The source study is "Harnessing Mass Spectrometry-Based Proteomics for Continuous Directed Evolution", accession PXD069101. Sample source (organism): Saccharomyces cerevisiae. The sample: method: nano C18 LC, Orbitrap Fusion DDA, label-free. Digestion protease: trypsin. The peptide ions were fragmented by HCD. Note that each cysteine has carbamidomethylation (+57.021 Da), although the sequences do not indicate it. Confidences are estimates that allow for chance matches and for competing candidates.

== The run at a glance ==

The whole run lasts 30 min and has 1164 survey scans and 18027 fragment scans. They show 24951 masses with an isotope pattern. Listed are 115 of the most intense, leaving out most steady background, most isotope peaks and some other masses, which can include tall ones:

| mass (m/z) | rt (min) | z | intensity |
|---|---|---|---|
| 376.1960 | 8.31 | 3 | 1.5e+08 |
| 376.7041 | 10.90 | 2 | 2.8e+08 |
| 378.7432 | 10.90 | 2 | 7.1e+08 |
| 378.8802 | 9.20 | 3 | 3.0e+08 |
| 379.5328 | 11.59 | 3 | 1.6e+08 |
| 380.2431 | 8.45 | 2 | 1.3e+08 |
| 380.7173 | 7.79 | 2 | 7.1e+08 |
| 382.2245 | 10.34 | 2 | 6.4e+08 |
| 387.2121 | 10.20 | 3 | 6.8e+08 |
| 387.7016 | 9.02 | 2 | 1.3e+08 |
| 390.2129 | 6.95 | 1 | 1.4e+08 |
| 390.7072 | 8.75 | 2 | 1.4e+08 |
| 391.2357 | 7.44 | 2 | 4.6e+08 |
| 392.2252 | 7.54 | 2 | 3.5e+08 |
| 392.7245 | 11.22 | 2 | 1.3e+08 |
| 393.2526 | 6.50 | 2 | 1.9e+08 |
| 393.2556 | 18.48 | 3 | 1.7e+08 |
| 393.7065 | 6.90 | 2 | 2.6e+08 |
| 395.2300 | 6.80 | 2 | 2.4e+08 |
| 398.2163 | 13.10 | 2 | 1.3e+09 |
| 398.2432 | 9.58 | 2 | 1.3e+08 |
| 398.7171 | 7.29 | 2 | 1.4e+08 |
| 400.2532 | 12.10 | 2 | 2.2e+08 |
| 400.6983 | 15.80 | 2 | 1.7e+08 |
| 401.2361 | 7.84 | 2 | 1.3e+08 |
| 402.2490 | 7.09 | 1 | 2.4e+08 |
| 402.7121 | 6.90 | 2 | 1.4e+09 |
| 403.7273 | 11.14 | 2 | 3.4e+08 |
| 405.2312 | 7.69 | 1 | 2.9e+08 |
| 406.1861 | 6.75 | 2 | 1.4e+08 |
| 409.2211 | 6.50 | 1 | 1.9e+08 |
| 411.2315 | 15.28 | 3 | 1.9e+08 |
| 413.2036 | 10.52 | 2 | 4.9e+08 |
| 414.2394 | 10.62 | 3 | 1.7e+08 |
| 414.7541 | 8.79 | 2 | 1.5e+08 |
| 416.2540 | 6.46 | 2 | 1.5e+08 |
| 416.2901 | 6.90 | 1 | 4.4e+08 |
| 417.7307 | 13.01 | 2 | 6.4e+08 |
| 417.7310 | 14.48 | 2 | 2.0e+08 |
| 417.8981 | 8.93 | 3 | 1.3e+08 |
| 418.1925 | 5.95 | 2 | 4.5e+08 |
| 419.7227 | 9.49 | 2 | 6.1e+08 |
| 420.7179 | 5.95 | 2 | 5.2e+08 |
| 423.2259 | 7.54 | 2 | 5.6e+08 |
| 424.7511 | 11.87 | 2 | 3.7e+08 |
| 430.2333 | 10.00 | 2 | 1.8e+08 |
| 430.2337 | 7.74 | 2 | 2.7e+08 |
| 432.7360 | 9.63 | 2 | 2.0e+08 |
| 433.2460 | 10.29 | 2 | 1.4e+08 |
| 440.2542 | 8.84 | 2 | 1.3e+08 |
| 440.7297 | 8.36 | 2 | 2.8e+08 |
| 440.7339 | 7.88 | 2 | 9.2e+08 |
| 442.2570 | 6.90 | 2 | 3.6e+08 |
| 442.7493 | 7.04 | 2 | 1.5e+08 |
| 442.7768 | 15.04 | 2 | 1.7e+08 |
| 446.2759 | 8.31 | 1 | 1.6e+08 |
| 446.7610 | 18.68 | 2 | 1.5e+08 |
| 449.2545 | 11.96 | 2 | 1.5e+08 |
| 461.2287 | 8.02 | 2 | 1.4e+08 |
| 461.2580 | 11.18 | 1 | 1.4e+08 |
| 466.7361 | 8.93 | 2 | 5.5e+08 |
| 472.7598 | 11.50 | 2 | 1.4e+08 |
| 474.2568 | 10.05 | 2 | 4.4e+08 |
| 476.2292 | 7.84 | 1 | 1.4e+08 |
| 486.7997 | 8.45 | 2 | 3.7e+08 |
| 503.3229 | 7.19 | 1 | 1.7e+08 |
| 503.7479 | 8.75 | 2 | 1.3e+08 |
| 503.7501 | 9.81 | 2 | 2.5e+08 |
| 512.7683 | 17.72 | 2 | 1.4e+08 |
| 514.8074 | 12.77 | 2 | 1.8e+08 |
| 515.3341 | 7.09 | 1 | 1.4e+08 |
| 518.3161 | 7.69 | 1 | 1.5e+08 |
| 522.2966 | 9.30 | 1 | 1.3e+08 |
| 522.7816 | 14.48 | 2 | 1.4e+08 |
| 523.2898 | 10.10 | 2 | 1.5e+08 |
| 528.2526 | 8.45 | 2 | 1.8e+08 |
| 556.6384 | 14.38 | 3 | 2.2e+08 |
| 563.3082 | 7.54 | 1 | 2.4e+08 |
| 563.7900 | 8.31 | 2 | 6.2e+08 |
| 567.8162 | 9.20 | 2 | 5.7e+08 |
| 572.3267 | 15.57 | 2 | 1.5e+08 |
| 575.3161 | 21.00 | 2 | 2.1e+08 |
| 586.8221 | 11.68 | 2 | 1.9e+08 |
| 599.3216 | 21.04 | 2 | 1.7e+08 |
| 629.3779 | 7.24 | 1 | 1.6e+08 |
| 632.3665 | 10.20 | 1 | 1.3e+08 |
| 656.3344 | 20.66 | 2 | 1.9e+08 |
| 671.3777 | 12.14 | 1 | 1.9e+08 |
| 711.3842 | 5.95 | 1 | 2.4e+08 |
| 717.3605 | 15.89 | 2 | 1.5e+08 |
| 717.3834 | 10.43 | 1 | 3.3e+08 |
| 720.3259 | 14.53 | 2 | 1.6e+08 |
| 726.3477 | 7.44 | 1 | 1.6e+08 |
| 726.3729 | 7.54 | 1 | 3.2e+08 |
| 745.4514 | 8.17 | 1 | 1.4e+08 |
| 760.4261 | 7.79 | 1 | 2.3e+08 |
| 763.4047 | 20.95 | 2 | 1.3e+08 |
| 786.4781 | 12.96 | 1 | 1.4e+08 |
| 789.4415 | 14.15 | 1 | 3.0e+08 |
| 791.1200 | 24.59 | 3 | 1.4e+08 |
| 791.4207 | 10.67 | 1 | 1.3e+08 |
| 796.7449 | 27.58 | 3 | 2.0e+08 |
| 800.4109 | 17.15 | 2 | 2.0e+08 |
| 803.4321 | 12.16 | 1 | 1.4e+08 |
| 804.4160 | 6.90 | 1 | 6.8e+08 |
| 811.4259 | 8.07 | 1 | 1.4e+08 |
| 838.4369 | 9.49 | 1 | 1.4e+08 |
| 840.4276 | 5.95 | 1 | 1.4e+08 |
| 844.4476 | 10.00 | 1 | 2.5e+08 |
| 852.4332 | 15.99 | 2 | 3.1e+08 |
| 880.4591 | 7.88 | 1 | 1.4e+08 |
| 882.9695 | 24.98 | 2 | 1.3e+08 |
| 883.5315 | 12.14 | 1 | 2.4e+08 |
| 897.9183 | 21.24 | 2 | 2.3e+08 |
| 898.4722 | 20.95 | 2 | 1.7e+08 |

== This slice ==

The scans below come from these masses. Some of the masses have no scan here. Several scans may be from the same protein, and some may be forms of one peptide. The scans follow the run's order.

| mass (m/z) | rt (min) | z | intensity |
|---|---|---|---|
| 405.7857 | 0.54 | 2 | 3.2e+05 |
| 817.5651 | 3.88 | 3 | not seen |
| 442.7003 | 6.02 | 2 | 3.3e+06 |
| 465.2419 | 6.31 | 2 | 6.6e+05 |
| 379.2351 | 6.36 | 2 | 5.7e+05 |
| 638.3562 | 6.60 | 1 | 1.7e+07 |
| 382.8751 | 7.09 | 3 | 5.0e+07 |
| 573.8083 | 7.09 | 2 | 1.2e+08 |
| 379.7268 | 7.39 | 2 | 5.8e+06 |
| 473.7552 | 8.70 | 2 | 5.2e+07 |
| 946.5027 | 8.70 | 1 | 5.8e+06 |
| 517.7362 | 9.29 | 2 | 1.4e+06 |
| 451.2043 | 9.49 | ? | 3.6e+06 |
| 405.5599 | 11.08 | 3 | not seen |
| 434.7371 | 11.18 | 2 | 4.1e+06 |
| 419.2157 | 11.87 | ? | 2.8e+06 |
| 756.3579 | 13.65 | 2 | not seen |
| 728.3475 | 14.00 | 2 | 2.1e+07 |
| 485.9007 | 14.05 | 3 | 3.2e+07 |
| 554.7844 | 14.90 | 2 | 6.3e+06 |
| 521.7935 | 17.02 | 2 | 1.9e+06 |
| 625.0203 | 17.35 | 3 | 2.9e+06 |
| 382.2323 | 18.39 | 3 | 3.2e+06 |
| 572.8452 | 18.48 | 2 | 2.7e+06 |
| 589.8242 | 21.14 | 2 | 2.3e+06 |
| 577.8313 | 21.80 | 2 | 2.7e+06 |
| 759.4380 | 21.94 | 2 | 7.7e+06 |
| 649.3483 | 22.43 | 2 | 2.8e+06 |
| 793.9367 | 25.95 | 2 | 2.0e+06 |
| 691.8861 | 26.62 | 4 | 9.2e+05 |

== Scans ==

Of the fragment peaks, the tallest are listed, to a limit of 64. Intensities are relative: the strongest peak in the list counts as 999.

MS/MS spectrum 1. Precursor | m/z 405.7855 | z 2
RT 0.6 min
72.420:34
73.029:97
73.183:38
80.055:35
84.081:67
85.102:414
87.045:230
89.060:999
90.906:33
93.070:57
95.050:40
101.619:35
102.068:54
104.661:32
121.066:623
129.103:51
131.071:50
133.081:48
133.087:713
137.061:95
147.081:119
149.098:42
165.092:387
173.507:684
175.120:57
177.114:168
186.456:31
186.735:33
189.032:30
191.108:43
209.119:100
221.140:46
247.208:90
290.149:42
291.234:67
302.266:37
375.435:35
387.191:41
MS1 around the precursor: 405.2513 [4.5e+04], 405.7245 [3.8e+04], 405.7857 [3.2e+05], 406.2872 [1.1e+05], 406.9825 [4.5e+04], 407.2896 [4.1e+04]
Labelled peaks: no assignments
Candidates: not identified

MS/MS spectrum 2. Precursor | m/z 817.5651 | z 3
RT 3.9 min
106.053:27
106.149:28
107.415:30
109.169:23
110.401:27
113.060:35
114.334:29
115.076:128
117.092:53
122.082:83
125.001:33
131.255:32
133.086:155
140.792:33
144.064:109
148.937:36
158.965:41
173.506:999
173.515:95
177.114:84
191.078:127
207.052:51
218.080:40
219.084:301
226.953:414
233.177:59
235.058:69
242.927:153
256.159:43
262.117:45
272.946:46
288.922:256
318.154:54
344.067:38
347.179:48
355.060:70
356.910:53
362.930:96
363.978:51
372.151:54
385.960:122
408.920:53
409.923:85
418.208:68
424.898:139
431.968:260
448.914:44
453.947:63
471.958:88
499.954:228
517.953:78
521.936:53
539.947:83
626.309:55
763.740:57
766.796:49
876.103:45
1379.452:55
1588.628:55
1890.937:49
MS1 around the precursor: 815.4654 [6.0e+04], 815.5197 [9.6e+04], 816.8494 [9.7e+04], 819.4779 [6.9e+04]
Labelled peaks: no assignments
Candidates: no peptide assigned

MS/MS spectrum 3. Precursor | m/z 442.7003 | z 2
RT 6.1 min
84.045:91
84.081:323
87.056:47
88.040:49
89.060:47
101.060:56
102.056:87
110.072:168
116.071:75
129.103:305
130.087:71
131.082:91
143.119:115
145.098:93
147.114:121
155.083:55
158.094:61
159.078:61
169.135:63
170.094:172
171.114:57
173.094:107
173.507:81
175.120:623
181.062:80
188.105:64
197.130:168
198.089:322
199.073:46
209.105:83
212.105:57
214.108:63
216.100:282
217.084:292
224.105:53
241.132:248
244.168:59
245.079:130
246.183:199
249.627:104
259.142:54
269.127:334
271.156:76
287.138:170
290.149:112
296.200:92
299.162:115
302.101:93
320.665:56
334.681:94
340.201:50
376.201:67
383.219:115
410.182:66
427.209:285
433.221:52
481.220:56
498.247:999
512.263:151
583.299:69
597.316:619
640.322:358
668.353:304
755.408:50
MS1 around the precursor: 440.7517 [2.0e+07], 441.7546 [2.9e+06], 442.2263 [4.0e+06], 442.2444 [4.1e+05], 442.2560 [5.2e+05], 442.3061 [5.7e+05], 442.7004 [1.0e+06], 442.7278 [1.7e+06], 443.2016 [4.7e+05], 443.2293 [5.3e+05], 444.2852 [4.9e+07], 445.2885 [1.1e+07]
Labelled peaks:
m/z 175.120: y1 +R
m/z 383.219: y3 +AH
m/z 512.263: y4 +E
m/z 583.299: y5 +A
m/z 640.322: y6 +G
m/z 320.665: y6(2+)
m/z 245.079: b2 +DE
m/z 302.101: b3 +G
m/z 158.094: y1-NH3
m/z 88.040: a1
m/z 217.084: a2
m/z 84.045: immonium E-H2O
m/z 102.056: immonium E
m/z 110.072: immonium H
Candidates:
- DEGAEAHR (secure, 99%)
From: Vacuolar transporter chaperone complex subunit 4 (VTC4, P47075)

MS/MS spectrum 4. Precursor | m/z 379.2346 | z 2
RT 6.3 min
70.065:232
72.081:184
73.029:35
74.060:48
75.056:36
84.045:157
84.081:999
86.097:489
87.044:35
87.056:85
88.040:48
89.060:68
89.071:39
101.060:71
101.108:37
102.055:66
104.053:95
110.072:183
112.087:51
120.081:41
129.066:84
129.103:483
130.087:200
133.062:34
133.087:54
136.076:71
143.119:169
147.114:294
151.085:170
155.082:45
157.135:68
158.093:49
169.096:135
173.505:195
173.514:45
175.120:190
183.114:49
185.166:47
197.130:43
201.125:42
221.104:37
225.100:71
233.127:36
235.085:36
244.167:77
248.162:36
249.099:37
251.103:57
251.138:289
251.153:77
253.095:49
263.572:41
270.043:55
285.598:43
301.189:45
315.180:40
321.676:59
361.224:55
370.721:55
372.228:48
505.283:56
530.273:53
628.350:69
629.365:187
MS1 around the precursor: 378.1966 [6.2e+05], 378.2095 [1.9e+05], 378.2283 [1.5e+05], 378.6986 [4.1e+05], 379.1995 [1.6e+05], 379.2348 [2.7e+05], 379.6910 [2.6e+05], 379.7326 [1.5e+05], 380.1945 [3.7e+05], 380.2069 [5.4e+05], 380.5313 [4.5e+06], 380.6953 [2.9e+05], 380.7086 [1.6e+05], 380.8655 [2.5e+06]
Labelled peaks:
m/z 147.114: y1 +K
m/z 244.167: y2 +P
m/z 301.189: y3 +G
m/z 372.228: y4 +A
m/z 629.365: y7 +GSI
m/z 129.103: y1-H2O
m/z 130.087: y1-NH3
m/z 169.096: b2-NH3
m/z 101.108: a1
m/z 370.721: precursor-NH3(2+)
m/z 70.065: immonium P
m/z 84.081: immonium K-NH3
m/z 86.097: immonium L/I
Candidates:
- KGSIAGPK (secure, 99%)
From: C-22 sterol desaturase ERG5 (ERG5, P54781)

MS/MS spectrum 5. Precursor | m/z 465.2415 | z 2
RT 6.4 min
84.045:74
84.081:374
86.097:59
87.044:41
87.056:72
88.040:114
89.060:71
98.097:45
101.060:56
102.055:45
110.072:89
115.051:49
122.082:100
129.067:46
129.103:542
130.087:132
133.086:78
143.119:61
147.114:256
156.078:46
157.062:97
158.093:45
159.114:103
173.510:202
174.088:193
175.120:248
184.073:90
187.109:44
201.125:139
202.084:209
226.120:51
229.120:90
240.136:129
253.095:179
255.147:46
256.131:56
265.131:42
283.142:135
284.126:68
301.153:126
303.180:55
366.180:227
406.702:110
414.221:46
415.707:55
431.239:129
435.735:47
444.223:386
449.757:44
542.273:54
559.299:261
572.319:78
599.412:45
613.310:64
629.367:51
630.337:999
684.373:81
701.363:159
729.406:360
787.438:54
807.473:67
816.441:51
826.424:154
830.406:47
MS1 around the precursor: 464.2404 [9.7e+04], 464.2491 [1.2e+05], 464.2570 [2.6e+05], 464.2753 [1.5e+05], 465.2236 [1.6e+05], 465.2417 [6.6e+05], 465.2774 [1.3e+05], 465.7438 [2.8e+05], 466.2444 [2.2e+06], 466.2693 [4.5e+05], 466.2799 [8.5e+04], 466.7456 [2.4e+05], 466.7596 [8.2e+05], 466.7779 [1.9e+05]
Labelled peaks:
m/z 175.120: y1 +R
m/z 444.223: y4 +PGD
m/z 572.319: y5 +K
m/z 701.363: y6 +E
m/z 830.406: y7 +E
m/z 415.707: y7(2+)
m/z 229.120: b2 +VE
m/z 158.093: y1-NH3
m/z 406.702: y7-H2O(2+)
m/z 201.125: a2
m/z 84.045: immonium E-H2O
m/z 84.081: immonium K-NH3
m/z 88.040: immonium D
m/z 102.055: immonium E
Candidates:
- VEEKPGDR (secure, 99%)
From: Large ribosomal subunit protein uL2B (RPL2B, P0CX46)

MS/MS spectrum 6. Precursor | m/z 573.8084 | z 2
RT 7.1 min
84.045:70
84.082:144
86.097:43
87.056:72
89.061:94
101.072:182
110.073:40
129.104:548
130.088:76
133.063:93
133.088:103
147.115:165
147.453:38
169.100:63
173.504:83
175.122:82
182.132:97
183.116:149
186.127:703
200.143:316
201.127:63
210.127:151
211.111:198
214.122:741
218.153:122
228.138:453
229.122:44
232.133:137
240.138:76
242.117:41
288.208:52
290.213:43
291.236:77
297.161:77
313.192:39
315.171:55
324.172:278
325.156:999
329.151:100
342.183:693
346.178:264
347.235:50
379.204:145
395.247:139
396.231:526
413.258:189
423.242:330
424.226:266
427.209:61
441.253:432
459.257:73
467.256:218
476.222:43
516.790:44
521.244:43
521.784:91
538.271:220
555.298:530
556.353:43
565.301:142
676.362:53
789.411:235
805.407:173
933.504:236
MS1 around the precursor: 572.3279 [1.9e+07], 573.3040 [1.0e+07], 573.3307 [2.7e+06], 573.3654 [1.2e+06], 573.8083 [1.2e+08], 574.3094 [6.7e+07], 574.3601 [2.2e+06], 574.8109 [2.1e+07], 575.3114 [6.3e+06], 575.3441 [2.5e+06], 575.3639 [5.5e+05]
Labelled peaks:
m/z 147.115: y1 +K
m/z 218.153: y2 +A
m/z 676.362: y6
m/z 805.407: y7 +E
m/z 933.504: y8 +K
m/z 467.256: y8(2+)
m/z 516.790: y9(2+) +V
m/z 214.122: b2 +NV
m/z 129.104: y1-H2O
m/z 130.088: y1-NH3
m/z 200.143: y2-H2O
m/z 201.127: y2-NH3
m/z 87.056: a1
m/z 186.127: a2
m/z 565.301: precursor-NH3(2+)
m/z 84.045: immonium E-H2O
m/z 84.082: immonium K-NH3
Candidates:
- NVKEEETVAK (secure, 99%)
From: Small ribosomal subunit protein eS8A (RPS8A, P0CX39)

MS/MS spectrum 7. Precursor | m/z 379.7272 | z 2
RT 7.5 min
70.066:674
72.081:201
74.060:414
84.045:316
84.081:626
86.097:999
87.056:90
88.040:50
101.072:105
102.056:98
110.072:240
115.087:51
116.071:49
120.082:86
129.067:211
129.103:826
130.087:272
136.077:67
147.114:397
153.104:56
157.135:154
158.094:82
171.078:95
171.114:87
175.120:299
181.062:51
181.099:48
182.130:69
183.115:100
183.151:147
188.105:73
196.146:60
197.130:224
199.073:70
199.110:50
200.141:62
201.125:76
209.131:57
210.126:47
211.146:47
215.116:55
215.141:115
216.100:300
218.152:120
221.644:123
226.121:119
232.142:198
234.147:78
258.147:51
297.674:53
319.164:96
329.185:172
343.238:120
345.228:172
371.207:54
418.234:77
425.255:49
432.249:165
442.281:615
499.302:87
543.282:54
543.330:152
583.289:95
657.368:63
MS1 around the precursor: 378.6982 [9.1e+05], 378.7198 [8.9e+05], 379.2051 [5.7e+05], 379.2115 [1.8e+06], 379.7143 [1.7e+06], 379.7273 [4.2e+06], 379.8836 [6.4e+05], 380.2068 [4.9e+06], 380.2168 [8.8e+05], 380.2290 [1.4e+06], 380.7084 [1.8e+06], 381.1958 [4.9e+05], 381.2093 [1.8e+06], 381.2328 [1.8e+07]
Labelled peaks:
m/z 147.114: y1 +K
m/z 218.152: y2 +A
m/z 418.234: y4 +AE
m/z 129.103: y1-H2O
m/z 130.087: y1-NH3
m/z 201.125: y2-NH3
m/z 329.185: y3-H2O
m/z 210.126: b2-H2O
m/z 101.072: a1
m/z 200.141: a2
m/z 371.207: precursor-NH3(2+)
m/z 72.081: immonium V
m/z 84.045: immonium E-H2O
m/z 84.081: immonium K-NH3
m/z 86.097: immonium L/I
m/z 102.056: immonium E
Candidates:
- QVIAEAK (probable, 85%)
From: Multifunctional protein URA2 (URA2, P07259)

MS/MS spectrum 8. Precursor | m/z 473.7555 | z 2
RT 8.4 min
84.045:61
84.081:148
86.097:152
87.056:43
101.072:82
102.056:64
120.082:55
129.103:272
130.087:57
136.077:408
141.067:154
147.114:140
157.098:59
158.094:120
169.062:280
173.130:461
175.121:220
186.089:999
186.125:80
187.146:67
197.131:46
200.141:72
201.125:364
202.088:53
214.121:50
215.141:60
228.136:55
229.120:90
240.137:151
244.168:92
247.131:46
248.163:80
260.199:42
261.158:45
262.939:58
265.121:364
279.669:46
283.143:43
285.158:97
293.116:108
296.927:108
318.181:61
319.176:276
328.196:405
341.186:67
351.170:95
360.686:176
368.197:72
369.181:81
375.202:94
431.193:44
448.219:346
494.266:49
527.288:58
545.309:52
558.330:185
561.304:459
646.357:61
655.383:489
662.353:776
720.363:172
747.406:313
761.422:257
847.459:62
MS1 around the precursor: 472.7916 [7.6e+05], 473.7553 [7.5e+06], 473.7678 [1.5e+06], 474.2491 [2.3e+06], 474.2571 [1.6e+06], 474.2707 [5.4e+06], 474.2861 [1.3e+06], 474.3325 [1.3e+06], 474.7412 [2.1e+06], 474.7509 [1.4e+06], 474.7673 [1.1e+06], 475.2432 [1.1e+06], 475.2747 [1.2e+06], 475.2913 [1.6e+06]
Labelled peaks:
m/z 175.121: y1 +R
m/z 319.176: y3 +GS
m/z 448.219: y4 +E
m/z 561.304: y5 +I
m/z 662.353: y6 +T
m/z 761.422: y7 +V
m/z 186.089: b2 +AN
m/z 285.158: b3 +V
m/z 431.193: y4-NH3
m/z 169.062: b2-NH3
m/z 368.197: b4-H2O
m/z 369.181: b4-NH3
m/z 158.094: a2
m/z 84.045: immonium E-H2O
m/z 86.097: immonium L/I
m/z 87.056: immonium N
m/z 102.056: immonium E
Candidates:
- ANVTIEGSR (secure, 99%)
From: C-1-tetrahydrofolate synthase, cytoplasmic (ADE3, P07245)

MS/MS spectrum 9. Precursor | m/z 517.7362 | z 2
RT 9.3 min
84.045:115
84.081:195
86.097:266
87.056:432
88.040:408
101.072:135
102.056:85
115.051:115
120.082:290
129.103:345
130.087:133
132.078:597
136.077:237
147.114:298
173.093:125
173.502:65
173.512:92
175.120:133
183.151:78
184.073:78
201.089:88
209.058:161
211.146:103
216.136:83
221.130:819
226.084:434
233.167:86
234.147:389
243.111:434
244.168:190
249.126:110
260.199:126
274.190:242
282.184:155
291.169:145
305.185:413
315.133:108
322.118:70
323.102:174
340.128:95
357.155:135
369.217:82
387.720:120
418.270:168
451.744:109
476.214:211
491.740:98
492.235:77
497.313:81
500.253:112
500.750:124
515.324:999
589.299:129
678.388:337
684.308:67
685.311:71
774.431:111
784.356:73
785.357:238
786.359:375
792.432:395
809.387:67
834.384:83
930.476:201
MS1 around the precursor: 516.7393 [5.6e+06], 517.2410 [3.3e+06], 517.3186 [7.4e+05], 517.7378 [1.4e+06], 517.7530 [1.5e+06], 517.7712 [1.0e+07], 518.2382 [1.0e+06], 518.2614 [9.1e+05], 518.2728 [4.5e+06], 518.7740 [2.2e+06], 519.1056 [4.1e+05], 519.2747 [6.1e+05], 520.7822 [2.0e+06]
Labelled peaks:
m/z 175.120: y1 +R
m/z 476.214: y4 +GED
m/z 589.299: y5 +I
m/z 834.384: y7 +NM
m/z 201.089: b2 +AE
m/z 315.133: b3 +N
m/z 173.093: a2
m/z 84.045: immonium E-H2O
m/z 86.097: immonium L/I
m/z 87.056: immonium N
m/z 88.040: immonium D
m/z 102.056: immonium E
Candidates:
- AENMIGEDR (probable, 90%)
From: Stress protein DDR48 (DDR48, P18899)
Another precursor seems to contribute: NQNYPLASK/2 at m/z 517.77, with y1 147.114, y2 234.147, b2 243.111, y3 305.185, b3 357.155, y4 418.270, y5 515.324, y6 678.388, y7 792.432

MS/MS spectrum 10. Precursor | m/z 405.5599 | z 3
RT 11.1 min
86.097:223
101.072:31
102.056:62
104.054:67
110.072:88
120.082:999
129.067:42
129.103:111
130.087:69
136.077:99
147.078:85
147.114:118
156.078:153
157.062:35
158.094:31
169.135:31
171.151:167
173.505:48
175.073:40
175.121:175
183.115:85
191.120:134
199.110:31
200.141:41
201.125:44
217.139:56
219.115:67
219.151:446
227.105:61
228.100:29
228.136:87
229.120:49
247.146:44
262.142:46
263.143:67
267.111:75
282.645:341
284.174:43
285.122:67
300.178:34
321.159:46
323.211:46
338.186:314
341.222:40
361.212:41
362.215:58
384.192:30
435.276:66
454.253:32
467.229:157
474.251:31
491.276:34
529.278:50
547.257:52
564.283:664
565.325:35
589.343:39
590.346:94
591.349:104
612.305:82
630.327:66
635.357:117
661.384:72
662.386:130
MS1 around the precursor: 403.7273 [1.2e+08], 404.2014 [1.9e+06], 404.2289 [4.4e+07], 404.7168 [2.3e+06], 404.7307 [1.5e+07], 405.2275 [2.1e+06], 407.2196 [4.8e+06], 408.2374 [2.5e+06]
Labelled peaks:
m/z 147.114: y1 +K
m/z 284.174: y2 +H
m/z 529.278: y5 +SSA
m/z 630.327: y6 +T
m/z 228.136: b2 +QV
m/z 341.222: b3 +L
m/z 129.103: y1-H2O
m/z 130.087: y1-NH3
m/z 338.186: y3-NH3
m/z 323.211: b3-H2O
m/z 454.253: b4-H2O
m/z 101.072: a1
m/z 200.141: a2
m/z 86.097: immonium L/I
m/z 104.054: immonium M
m/z 110.072: immonium H
Candidates:
- QVLMITSSAHK (secure, 99%)
From: Diphosphoinositol polyphosphate phosphohydrolase DDP1 (DDP1, Q99321)

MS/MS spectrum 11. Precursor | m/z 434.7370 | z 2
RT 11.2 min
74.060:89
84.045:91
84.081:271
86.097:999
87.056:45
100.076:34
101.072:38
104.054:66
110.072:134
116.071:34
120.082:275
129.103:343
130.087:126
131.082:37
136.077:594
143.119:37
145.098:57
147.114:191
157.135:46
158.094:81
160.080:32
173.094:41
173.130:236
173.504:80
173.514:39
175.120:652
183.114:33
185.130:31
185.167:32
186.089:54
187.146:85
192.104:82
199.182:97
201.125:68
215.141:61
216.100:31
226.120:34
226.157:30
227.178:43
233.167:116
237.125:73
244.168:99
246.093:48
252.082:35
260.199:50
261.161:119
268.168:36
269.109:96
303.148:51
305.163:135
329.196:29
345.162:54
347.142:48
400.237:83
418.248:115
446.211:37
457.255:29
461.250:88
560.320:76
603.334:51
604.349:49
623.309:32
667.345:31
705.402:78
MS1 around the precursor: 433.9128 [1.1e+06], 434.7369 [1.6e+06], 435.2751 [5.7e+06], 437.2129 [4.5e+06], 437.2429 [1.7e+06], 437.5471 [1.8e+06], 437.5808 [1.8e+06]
Labelled peaks:
m/z 147.114: y1 +K
m/z 260.199: y2 +I
m/z 604.349: y5 +NMV
m/z 705.402: y6 +T
m/z 129.103: y1-H2O
m/z 130.087: y1-NH3
m/z 237.125: a2
m/z 345.162: int. NMV
m/z 74.060: immonium T
m/z 84.081: immonium K-NH3
m/z 86.097: immonium L/I
m/z 87.056: immonium N
m/z 104.054: immonium M
m/z 136.077: immonium Y
Candidates:
- YTNMVIK (probable, 95%)
From: C-22 sterol desaturase ERG5 (ERG5, P54781)

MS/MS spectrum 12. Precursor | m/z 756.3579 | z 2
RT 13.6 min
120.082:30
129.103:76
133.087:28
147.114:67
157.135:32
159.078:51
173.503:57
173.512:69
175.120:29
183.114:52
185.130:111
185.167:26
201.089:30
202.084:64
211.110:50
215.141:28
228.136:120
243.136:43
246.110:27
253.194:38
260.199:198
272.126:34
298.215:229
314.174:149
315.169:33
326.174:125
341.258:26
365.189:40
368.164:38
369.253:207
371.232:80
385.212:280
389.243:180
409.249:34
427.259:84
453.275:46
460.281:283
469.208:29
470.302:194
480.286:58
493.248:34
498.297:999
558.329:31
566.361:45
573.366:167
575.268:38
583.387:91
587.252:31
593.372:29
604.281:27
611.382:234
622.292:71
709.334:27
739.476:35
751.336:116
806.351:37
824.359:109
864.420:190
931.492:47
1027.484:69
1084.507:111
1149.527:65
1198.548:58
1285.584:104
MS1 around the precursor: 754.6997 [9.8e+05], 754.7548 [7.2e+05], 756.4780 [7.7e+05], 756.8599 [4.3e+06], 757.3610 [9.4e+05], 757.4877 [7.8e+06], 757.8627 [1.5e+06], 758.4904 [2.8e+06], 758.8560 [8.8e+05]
Labelled peaks:
m/z 709.334: b6
m/z 824.359: b7 +D
m/z 1149.527: b10 +PLD
m/z 575.268: b10(2+)
m/z 159.078: y2-H2O
m/z 246.110: y3-H2O
m/z 1027.484: y10-H2O
m/z 211.110: b2-H2O
m/z 806.351: b7-H2O
Candidates:
- EVHTNQDPLDVSAS (uncertain, 50%)
From: Transposon Ty1-BR Gag-Pol polyprotein (TY1B-BR, Q12193) (or a close relative), if the peptide is right

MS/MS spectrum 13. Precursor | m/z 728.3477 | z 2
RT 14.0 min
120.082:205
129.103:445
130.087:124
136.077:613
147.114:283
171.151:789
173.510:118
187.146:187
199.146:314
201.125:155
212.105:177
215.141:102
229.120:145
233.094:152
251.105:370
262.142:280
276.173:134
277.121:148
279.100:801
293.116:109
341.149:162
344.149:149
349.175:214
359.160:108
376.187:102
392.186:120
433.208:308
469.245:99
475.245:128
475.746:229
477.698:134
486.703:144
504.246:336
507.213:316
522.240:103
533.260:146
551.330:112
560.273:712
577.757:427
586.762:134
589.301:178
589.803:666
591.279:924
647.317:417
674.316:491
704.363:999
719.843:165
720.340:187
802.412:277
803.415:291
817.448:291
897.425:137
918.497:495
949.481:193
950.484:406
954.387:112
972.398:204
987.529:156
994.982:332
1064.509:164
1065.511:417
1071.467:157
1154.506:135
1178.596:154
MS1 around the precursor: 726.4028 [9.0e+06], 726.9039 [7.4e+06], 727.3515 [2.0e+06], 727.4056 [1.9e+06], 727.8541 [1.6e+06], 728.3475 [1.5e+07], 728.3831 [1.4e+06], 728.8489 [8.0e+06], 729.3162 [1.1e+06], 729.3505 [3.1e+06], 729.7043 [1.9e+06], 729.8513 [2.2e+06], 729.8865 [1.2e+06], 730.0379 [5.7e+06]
Labelled peaks:
m/z 147.114: y1 +K
m/z 262.142: y2 +D
m/z 349.175: y3 +S
m/z 560.273: y5 +PN
m/z 674.316: y6 +N
m/z 802.412: y7 +K
m/z 949.481: y8 +F
m/z 475.245: y8(2+)
m/z 1064.509: y9 +D
m/z 589.301: y10(2+) +L
m/z 279.100: b2 +YD
m/z 392.186: b3 +L
m/z 507.213: b4 +D
m/z 129.103: y1-H2O
m/z 130.087: y1-NH3
m/z 251.105: a2
m/z 344.149: int. DLD
m/z 376.187: int. LDF
m/z 120.082: immonium F
m/z 136.077: immonium Y
Candidates:
- YDLDFKNPNSDK (secure, 99%)
From: Enolase 1 (ENO1, P00924)

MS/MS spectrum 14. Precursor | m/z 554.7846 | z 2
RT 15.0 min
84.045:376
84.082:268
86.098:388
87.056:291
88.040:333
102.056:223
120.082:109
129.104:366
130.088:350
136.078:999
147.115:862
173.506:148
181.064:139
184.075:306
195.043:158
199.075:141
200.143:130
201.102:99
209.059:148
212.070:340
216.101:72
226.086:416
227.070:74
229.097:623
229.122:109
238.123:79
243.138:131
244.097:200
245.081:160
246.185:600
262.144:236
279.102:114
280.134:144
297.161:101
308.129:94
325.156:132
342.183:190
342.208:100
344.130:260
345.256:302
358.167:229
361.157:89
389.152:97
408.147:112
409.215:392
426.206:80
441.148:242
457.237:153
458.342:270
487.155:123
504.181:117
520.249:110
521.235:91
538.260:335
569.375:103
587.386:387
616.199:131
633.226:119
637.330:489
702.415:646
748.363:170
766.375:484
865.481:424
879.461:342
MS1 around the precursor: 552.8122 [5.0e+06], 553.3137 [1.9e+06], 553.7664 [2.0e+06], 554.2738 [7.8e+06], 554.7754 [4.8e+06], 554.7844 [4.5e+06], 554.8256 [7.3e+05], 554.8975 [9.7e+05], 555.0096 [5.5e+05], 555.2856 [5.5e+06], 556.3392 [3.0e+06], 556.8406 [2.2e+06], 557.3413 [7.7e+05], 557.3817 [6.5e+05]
Labelled peaks:
m/z 147.115: y1 +K
m/z 246.185: y2 +V
m/z 345.256: y3 +V
m/z 458.342: y4 +L
m/z 587.386: y5 +E
m/z 702.415: y6 +D
m/z 865.481: y7 +Y
m/z 244.097: b2 +EN
m/z 129.104: y1-H2O
m/z 130.088: y1-NH3
m/z 569.375: y5-H2O
m/z 226.086: b2-H2O
m/z 227.070: b2-NH3
m/z 389.152: b3-H2O
m/z 504.181: b4-H2O
m/z 633.226: b5-H2O
m/z 102.056: a1
m/z 216.101: a2
m/z 243.138: int. EL
m/z 245.081: int. DE
m/z 279.102: int. YD
m/z 342.208: int. ELV
m/z 358.167: int. DEL
m/z 408.147: int. YDE
m/z 457.237: int. DELV
m/z 521.235: int. YDEL
m/z 84.045: immonium E-H2O
m/z 84.082: immonium K-NH3
m/z 86.098: immonium L/I
m/z 87.056: immonium N
m/z 88.040: immonium D
m/z 136.078: immonium Y
Candidates:
- ENYDELVVK (secure, 99%)
From: Vacuolar transporter chaperone complex subunit 4 (VTC4, P47075)

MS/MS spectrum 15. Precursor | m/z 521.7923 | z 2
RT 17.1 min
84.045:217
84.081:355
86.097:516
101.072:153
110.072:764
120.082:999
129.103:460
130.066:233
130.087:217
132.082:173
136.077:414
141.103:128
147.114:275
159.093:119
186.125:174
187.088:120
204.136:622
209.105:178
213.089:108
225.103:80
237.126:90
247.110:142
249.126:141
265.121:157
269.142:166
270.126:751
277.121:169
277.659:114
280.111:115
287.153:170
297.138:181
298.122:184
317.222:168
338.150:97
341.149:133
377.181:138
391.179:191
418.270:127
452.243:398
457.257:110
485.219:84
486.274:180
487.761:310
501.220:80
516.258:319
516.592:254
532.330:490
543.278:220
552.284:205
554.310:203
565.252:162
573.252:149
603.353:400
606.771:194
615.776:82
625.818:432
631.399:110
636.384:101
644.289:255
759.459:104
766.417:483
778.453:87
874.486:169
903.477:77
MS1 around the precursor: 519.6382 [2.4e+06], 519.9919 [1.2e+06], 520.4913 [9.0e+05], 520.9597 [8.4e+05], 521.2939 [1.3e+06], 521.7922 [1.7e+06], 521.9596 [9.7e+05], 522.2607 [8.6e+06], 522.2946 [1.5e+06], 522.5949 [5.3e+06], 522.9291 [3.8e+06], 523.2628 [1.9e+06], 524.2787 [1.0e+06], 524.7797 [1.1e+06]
Labelled peaks:
m/z 532.330: y4
m/z 631.399: y5 +V
m/z 759.459: y6 +Q
m/z 874.486: y7 +D
m/z 486.274: y8(2+) +P
m/z 141.103: a2
m/z 84.045: immonium Q-NH3
m/z 86.097: immonium L/I
m/z 101.072: immonium Q
m/z 120.082: immonium F
Candidates:
- APDQVPLFR (secure, 99%)
From: Coronin-like protein (CRN1, Q06440)

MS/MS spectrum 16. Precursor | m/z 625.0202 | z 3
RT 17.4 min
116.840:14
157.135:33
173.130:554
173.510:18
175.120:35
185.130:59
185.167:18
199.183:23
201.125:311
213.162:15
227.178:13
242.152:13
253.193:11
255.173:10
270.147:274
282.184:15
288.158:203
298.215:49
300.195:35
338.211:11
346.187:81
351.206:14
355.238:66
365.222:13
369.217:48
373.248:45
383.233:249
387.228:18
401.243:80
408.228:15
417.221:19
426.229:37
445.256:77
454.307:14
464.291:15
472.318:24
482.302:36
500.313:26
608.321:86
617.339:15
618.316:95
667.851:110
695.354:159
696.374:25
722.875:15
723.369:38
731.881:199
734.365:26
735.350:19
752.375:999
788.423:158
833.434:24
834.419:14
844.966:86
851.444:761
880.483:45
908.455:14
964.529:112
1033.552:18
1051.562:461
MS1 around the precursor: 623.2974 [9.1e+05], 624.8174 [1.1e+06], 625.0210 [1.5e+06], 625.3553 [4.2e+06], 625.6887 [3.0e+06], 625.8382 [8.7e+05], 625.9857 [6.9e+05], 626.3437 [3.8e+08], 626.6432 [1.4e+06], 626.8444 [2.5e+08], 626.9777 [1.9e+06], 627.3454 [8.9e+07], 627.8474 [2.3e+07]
Labelled peaks:
m/z 175.120: y1 +R
m/z 696.374: y6
m/z 908.455: y8 +PD
m/z 618.316: y11(2+) +GNR
m/z 667.851: y12(2+) +V
m/z 731.881: y13(2+) +Q
m/z 788.423: y14(2+) +I
m/z 844.966: y15(2+) +I
m/z 880.483: y16(2+) +A
m/z 185.130: b2 +LA
m/z 298.215: b3 +I
m/z 722.875: y13-H2O(2+)
m/z 723.369: y13-NH3(2+)
m/z 157.135: a2
Candidates:
- LAIIQVGNRPDSATYVR (secure, 99%)
From: C-1-tetrahydrofolate synthase, cytoplasmic (ADE3, P07245)

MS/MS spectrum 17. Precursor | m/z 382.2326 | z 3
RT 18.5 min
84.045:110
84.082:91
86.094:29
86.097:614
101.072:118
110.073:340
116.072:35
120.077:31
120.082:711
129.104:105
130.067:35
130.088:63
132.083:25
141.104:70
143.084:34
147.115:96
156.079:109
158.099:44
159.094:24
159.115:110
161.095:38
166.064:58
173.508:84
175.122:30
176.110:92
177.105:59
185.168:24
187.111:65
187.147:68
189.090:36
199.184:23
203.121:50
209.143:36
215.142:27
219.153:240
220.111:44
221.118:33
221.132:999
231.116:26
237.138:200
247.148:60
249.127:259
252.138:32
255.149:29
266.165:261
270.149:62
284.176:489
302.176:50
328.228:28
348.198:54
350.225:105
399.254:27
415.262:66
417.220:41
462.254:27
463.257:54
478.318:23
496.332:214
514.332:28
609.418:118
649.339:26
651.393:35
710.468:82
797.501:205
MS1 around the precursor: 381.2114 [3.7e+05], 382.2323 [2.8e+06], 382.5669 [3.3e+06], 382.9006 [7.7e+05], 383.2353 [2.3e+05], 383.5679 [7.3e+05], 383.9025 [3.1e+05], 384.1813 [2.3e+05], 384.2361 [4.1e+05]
Labelled peaks:
m/z 147.115: y1 +K
m/z 284.176: y2 +H
m/z 496.332: y4 +LV
m/z 609.418: y5 +L
m/z 710.468: y6 +T
m/z 797.501: y7 +S
m/z 399.254: y7(2+)
m/z 249.127: b2 +TF
m/z 348.198: b3 +V
m/z 129.104: y1-H2O
m/z 130.088: y1-NH3
m/z 266.165: y2-H2O
m/z 478.318: y4-H2O
m/z 231.116: b2-H2O
m/z 417.220: b4-H2O
m/z 221.132: a2
m/z 159.115: int. VS-CO
m/z 161.095: int. ST-CO
m/z 187.111: int. VS
m/z 187.147: int. TL-CO
m/z 189.090: int. ST
m/z 209.143: int. VH-CO
m/z 215.142: int. TL
m/z 219.153: int. FV-CO
m/z 237.138: int. VH
m/z 247.148: int. FV
m/z 302.176: int. STL
m/z 328.228: int. TLL
m/z 350.225: int. LVH
m/z 415.262: int. STLL
m/z 84.082: immonium K-NH3
m/z 86.097: immonium L/I
m/z 110.073: immonium H
m/z 120.082: immonium F
Candidates:
- TFVSTLLVHK (secure, 99%)
From: Dethiobiotin synthetase (BIO4, P53630)

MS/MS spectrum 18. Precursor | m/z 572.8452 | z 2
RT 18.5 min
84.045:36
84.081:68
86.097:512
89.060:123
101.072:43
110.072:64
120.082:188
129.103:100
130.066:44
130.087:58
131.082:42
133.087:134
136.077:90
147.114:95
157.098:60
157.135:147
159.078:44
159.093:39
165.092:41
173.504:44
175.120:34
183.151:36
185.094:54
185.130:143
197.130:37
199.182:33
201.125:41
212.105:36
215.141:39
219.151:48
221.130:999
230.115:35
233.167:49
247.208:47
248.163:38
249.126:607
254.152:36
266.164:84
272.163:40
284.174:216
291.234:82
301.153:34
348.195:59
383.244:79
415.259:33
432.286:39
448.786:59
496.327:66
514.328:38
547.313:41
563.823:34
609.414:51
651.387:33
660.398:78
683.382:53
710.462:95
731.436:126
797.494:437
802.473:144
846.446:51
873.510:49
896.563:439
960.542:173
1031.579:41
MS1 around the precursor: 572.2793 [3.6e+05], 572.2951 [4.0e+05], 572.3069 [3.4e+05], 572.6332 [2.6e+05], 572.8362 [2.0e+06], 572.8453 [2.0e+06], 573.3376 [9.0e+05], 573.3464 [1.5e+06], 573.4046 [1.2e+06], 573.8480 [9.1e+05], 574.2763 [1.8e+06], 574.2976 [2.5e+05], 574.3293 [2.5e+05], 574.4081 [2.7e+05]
The same neutral mass as scan 17, in a different charge state and at about the same time. Shared peaks include that scan's b2, b3, y1, y2, y4, y5, y6 and y7.
Labelled peaks:
m/z 147.114: y1 +K
m/z 284.174: y2 +H
m/z 383.244: y3 +V
m/z 496.327: y4 +L
m/z 609.414: y5 +L
m/z 710.462: y6 +T
m/z 797.494: y7 +S
m/z 896.563: y8 +V
m/z 448.786: y8(2+)
m/z 249.126: b2 +TF
m/z 348.195: b3 +V
m/z 129.103: y1-H2O
m/z 130.087: y1-NH3
m/z 266.164: y2-H2O
m/z 221.130: a2
m/z 197.130: int. TL-H2O
m/z 215.141: int. TL
m/z 415.259: int. STLL
m/z 84.081: immonium K-NH3
m/z 86.097: immonium L/I
m/z 110.072: immonium H
m/z 120.082: immonium F
Candidates:
- TFVSTLLVHK (secure, 99%)
From: Dethiobiotin synthetase (BIO4, P53630)

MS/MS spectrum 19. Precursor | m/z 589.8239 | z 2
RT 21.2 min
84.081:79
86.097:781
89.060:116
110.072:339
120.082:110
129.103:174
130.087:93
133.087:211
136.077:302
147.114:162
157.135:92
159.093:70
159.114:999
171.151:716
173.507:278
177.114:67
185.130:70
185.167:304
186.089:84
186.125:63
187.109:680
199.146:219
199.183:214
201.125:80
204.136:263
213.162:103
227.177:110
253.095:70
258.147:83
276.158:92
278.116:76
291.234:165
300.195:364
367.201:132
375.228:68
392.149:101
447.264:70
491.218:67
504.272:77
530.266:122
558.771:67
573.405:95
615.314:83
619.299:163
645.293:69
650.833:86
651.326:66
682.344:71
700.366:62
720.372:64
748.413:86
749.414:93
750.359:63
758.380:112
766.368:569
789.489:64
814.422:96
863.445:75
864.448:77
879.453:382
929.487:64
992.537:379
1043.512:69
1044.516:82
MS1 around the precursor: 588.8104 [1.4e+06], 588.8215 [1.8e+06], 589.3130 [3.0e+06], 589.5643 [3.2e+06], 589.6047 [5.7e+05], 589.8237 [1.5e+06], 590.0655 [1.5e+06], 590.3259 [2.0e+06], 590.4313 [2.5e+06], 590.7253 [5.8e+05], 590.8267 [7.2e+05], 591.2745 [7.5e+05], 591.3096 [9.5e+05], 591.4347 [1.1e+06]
Labelled peaks:
m/z 147.114: y1 +K
m/z 276.158: y2 +E
m/z 375.228: y3 +V
m/z 504.272: y4 +E
m/z 619.299: y5 +D
m/z 766.368: y6 +F
m/z 879.453: y7 +L
m/z 992.537: y8 +L
m/z 187.109: b2 +SV
m/z 300.195: b3 +L
m/z 129.103: y1-H2O
m/z 130.087: y1-NH3
m/z 258.147: y2-H2O
m/z 159.114: a2
m/z 185.167: int. VL-CO
m/z 199.183: int. LL-CO
m/z 213.162: int. VL
m/z 227.177: int. LL
m/z 392.149: int. FDE
m/z 491.218: int. FDEV
m/z 84.081: immonium K-NH3
m/z 86.097: immonium L/I
m/z 120.082: immonium F
Candidates:
- SVLLFDEVEK (secure, 99%)
From: Heat shock protein 104 (HSP104, P31539)

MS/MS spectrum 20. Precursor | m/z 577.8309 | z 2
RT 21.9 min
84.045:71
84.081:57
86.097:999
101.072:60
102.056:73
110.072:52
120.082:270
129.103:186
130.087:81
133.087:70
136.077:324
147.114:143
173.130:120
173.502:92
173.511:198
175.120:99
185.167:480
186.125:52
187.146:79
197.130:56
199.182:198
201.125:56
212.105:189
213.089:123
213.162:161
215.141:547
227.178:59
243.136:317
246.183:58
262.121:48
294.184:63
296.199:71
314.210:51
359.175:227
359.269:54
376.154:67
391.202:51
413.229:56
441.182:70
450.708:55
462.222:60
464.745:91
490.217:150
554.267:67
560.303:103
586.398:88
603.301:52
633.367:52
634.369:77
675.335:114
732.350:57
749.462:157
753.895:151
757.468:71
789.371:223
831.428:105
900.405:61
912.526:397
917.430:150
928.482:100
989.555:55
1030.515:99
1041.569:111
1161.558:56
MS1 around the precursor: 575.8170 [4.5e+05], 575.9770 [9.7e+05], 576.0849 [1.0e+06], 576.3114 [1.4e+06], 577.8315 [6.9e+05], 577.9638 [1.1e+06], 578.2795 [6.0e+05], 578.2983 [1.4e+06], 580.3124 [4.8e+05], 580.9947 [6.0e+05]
Labelled peaks:
m/z 147.114: y1 +K
m/z 246.183: y2 +V
m/z 359.269: y3 +L
m/z 586.398: y5 +NL
m/z 749.462: y6 +Y
m/z 912.526: y7 +Y
m/z 1041.569: y8 +E
m/z 243.136: b2 +LE
m/z 129.103: y1-H2O
m/z 130.087: y1-NH3
m/z 215.141: a2
m/z 391.202: int. YNL
m/z 441.182: int. YYN
m/z 554.267: int. YYNL
m/z 84.045: immonium E-H2O
m/z 84.081: immonium K-NH3
m/z 86.097: immonium L/I
m/z 102.056: immonium E
m/z 136.077: immonium Y
Candidates:
- LEYYNLLVK (secure, 99%)
From: 26S proteasome regulatory subunit RPN5 (RPN5, Q12250)

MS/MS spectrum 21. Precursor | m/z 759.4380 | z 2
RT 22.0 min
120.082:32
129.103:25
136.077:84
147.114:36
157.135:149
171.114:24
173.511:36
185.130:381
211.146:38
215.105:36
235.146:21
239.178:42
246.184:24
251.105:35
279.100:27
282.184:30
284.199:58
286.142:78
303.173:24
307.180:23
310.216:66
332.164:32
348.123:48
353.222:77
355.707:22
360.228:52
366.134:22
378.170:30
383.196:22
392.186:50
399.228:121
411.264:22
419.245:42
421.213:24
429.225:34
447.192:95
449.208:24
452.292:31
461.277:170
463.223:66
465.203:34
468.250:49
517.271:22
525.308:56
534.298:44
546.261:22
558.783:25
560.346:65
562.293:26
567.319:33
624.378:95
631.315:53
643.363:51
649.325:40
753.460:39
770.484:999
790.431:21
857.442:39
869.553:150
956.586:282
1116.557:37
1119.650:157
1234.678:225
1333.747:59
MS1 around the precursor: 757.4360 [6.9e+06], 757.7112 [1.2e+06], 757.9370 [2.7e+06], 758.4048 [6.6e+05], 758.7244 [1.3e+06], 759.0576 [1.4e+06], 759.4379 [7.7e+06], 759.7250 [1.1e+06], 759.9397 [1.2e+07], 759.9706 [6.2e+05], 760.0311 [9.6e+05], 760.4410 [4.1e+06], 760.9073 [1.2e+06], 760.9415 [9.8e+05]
Labelled peaks:
m/z 147.114: y1 +K
m/z 246.184: y2 +V
m/z 360.228: y3 +N
m/z 461.277: y4 +T
m/z 560.346: y5 +V
m/z 770.484: y7 +PL
m/z 869.553: y8 +V
m/z 956.586: y9 +S
m/z 1119.650: y10 +Y
m/z 1234.678: y11 +D
m/z 1333.747: y12 +V
m/z 185.130: b2 +LA
m/z 284.199: b3 +V
m/z 399.228: b4 +D
m/z 562.293: b5 +Y
m/z 649.325: b6 +S
m/z 129.103: y1-H2O
m/z 753.460: y7-NH3
m/z 631.315: b6-H2O
m/z 157.135: a2
m/z 534.298: a5
m/z 171.114: int. AV
m/z 211.146: int. PL
m/z 215.105: int. VD
m/z 251.105: int. YS
m/z 279.100: int. DY
m/z 286.142: int. AVD
m/z 310.216: int. VPL
m/z 348.123: int. DYS-H2O
m/z 366.134: int. DYS
m/z 378.170: int. VDY
m/z 411.264: int. PLVT
m/z 449.208: int. AVDY
m/z 465.203: int. VDYS
m/z 525.308: int. PLVTN
m/z 624.378: int. PLVTNV
m/z 136.077: immonium Y
Candidates:
- LAVDYSVPLVTNVK (secure, 99%)
From: Multifunctional protein URA2 (URA2, P07259)

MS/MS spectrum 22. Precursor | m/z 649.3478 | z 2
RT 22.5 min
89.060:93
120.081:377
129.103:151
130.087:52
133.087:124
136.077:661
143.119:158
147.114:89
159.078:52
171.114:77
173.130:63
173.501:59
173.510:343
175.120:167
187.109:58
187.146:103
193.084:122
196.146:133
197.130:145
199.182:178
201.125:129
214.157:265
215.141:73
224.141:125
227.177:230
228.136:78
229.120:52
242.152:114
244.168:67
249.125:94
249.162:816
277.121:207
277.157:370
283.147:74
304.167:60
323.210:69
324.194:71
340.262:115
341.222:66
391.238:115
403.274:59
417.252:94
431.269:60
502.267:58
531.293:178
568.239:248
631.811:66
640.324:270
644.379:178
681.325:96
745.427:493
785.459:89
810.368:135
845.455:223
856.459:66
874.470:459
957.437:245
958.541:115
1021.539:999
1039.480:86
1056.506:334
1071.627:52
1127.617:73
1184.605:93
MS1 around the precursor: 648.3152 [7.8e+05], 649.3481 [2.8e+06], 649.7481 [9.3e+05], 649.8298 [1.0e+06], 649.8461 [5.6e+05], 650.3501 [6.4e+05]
Labelled peaks:
m/z 175.120: y1 +R
m/z 304.167: y2 +E
m/z 417.252: y3 +L
m/z 531.293: y4 +N
m/z 644.379: y5 +I
m/z 745.427: y6 +T
m/z 874.470: y7 +E
m/z 1021.539: y8 +F
m/z 1184.605: y9 +Y
m/z 277.157: b2 +LY
m/z 856.459: y7-H2O
m/z 502.267: y8-H2O(2+)
m/z 249.162: a2
m/z 187.146: int. TI-CO
m/z 197.130: int. TI-H2O
m/z 215.141: int. TI
m/z 228.136: int. IN
m/z 249.125: int. FE-CO
m/z 277.121: int. FE
m/z 341.222: int. INL
m/z 120.081: immonium F
m/z 136.077: immonium Y
Candidates:
- LYFETINLER (secure, 99%)
From: Multifunctional protein URA2 (URA2, P07259)

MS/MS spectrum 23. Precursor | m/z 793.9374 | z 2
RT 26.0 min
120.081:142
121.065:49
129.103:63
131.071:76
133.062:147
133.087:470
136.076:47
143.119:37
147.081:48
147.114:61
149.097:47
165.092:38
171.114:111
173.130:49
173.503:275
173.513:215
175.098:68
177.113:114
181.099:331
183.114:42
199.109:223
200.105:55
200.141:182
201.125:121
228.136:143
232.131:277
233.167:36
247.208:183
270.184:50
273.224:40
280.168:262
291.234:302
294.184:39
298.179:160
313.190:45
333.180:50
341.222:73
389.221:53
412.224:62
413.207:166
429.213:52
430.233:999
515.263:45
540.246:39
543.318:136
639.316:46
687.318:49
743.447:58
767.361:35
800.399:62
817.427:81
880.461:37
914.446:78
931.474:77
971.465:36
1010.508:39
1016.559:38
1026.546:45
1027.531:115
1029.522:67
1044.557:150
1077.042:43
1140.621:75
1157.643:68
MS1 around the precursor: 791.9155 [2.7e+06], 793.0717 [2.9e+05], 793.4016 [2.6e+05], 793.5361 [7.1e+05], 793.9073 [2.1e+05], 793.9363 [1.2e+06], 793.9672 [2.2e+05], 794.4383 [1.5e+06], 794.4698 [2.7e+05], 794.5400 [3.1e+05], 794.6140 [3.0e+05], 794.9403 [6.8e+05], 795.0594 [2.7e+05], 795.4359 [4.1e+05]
Labelled peaks:
m/z 133.062: y1 +N
m/z 232.131: y2 +V
m/z 333.180: y3 +T
m/z 430.233: y4 +P
m/z 543.318: y5 +I
m/z 389.221: b3 +FLQ
m/z 817.427: b7
m/z 931.474: b9 +GG
m/z 1044.557: b10 +I
m/z 1157.643: b11 +I
m/z 412.224: y4-H2O
m/z 413.207: y4-NH3
m/z 687.318: b6-NH3
m/z 800.399: b7-NH3
m/z 914.446: b9-NH3
m/z 1026.546: b10-H2O
m/z 1027.531: b10-NH3
m/z 1140.621: b11-NH3
m/z 233.167: a2
m/z 1016.559: a10
m/z 228.136: int. LGG
m/z 280.168: int. PTV-H2O
m/z 298.179: int. PTV
m/z 341.222: int. LGGI
m/z 429.213: int. NSNL
m/z 120.081: immonium F
Candidates:
- FLQNSNLGGIIPTVN (secure, 99%)
From: Transposon Ty1-BR Gag-Pol polyprotein (TY1B-BR, Q12193) (or a close relative)

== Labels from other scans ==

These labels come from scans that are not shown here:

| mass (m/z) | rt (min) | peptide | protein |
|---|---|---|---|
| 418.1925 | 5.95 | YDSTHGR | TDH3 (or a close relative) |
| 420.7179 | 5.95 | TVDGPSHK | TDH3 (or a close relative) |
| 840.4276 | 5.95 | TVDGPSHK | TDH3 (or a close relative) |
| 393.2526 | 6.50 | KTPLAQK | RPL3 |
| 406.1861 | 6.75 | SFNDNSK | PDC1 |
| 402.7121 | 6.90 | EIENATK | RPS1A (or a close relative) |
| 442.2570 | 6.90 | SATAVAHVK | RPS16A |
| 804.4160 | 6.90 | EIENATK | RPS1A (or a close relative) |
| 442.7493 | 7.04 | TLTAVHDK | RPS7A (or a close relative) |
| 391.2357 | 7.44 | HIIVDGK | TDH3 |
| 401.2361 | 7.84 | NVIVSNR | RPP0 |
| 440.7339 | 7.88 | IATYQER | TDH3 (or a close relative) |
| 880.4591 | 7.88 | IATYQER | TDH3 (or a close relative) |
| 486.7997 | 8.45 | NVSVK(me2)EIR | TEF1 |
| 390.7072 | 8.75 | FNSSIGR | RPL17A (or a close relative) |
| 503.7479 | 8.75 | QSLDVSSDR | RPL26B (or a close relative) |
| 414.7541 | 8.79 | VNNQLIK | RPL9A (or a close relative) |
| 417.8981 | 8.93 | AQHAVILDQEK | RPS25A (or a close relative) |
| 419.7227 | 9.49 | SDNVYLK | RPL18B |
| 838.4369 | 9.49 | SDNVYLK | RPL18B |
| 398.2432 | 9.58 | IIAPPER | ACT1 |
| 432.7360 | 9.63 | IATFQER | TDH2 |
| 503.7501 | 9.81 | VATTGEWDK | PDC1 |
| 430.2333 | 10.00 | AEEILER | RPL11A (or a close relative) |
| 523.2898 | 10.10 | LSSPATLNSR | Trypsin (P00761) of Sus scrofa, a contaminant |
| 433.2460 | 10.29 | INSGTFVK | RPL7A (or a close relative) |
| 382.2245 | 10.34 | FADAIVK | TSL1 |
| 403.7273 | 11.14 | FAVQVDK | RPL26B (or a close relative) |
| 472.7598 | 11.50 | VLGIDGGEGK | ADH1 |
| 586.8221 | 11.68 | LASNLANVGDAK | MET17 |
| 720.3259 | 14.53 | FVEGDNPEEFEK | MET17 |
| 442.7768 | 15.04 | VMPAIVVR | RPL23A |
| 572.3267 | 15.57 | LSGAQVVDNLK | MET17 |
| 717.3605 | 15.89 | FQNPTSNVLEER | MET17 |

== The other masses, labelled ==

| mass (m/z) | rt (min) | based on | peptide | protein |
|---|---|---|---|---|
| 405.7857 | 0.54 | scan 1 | unknown | - |
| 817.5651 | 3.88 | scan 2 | unknown | - |
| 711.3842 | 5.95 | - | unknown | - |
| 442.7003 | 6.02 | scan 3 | DEGAEAHR | VTC4 |
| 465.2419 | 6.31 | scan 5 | VEEKPGDR | RPL2B |
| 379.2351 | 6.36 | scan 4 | KGSIAGPK | ERG5 |
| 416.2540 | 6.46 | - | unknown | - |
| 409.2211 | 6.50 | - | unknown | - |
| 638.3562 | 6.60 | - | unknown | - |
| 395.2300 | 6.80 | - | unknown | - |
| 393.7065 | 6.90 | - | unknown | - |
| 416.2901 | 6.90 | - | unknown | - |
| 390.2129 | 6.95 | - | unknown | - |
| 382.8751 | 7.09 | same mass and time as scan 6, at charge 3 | NVKEEETVAK | RPS8A |
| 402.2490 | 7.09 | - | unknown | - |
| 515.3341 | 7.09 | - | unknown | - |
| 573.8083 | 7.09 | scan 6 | NVKEEETVAK | RPS8A |
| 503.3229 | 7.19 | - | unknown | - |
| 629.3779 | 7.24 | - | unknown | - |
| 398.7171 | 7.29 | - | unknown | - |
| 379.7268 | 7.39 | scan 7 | QVIAEAK | URA2 |
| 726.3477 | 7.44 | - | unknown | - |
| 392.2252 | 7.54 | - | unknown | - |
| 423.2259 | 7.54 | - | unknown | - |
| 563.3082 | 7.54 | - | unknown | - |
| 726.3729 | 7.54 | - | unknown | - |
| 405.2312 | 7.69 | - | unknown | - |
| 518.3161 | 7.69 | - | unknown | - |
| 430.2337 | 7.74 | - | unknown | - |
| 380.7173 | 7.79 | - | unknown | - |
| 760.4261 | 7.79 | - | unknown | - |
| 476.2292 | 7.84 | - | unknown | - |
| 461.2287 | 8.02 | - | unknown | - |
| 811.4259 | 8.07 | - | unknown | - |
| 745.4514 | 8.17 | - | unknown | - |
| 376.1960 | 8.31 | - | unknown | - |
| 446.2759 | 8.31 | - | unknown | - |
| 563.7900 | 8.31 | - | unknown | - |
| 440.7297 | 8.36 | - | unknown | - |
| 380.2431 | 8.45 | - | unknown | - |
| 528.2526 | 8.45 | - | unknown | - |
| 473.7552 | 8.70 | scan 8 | ANVTIEGSR | ADE3 |
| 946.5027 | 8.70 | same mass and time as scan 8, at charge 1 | ANVTIEGSR | ADE3 |
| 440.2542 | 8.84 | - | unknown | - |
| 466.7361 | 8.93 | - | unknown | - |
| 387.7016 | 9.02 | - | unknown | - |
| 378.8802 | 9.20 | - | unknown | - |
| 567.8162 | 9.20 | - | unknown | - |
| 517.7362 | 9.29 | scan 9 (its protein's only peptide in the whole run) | AENMIGEDR | DDR48 (rests on one peptide) |
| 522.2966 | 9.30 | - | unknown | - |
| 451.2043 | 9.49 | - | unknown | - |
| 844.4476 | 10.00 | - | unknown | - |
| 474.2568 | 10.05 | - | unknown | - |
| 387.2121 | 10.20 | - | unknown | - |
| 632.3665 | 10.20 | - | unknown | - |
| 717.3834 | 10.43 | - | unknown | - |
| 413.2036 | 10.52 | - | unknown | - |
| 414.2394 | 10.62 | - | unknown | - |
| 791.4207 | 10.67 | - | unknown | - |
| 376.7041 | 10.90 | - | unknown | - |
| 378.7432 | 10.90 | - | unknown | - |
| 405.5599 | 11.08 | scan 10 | QVLMITSSAHK | DDP1 |
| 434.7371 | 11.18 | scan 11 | YTNMVIK | ERG5 |
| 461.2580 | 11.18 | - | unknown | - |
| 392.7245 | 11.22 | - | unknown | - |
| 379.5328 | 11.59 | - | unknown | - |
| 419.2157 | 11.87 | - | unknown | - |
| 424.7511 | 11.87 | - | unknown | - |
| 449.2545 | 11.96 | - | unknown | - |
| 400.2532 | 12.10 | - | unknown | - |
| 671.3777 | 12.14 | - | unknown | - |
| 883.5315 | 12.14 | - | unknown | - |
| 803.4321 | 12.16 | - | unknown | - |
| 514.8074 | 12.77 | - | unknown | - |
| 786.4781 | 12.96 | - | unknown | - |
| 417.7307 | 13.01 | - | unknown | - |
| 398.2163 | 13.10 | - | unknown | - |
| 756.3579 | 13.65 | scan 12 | EVHTNQDPLDVSAS (uncertain) | TY1B-BR (or a close relative), if the peptide is right |
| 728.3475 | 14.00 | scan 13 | YDLDFKNPNSDK | ENO1 |
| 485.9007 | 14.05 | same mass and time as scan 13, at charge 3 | YDLDFKNPNSDK | ENO1 |
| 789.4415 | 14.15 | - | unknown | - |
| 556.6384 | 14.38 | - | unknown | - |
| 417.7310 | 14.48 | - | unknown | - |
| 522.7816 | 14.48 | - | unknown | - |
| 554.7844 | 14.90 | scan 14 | ENYDELVVK | VTC4 |
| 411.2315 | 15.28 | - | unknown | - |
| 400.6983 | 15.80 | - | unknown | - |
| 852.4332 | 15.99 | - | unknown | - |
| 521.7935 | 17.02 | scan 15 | APDQVPLFR | CRN1 |
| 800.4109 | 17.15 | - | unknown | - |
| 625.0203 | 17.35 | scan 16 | LAIIQVGNRPDSATYVR | ADE3 |
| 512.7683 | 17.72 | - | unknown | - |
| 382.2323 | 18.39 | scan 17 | TFVSTLLVHK | BIO4 |
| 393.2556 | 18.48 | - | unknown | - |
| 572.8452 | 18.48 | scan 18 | TFVSTLLVHK | BIO4 |
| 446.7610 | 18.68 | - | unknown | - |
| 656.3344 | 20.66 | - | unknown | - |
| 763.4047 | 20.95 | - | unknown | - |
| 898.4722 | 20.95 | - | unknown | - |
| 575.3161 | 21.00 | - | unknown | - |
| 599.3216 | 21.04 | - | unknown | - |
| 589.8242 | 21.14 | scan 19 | SVLLFDEVEK | HSP104 |
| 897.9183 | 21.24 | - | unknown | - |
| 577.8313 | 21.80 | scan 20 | LEYYNLLVK | RPN5 |
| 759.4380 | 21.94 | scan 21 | LAVDYSVPLVTNVK | URA2 |
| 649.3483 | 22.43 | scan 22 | LYFETINLER | URA2 |
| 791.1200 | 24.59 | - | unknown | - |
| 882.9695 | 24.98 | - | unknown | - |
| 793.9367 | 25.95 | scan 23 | FLQNSNLGGIIPTVN | TY1B-BR (or a close relative) |
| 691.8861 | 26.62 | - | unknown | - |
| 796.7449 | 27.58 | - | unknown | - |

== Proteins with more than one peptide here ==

- Scans 3 and 14: 2 peptides of Vacuolar transporter chaperone complex subunit 4 (VTC4, P47075). These scans cover residues 158-166 and 257-264 of its 721 residues.
- Scans 4 and 11: 2 peptides of C-22 sterol desaturase ERG5 (ERG5, P54781). These scans cover residues 68-75 and 388-394 of its 538 residues.
- Scans 7, 21 and 22: 3 peptides of Multifunctional protein URA2 (URA2, P07259). These scans cover residues 1036-1045, 1463-1476 and 1628-1634 of its 2214 residues.
- Scans 8 and 16: 2 peptides of C-1-tetrahydrofolate synthase, cytoplasmic (ADE3, P07245). These scans cover residues 37-53 and 156-164 of its 946 residues.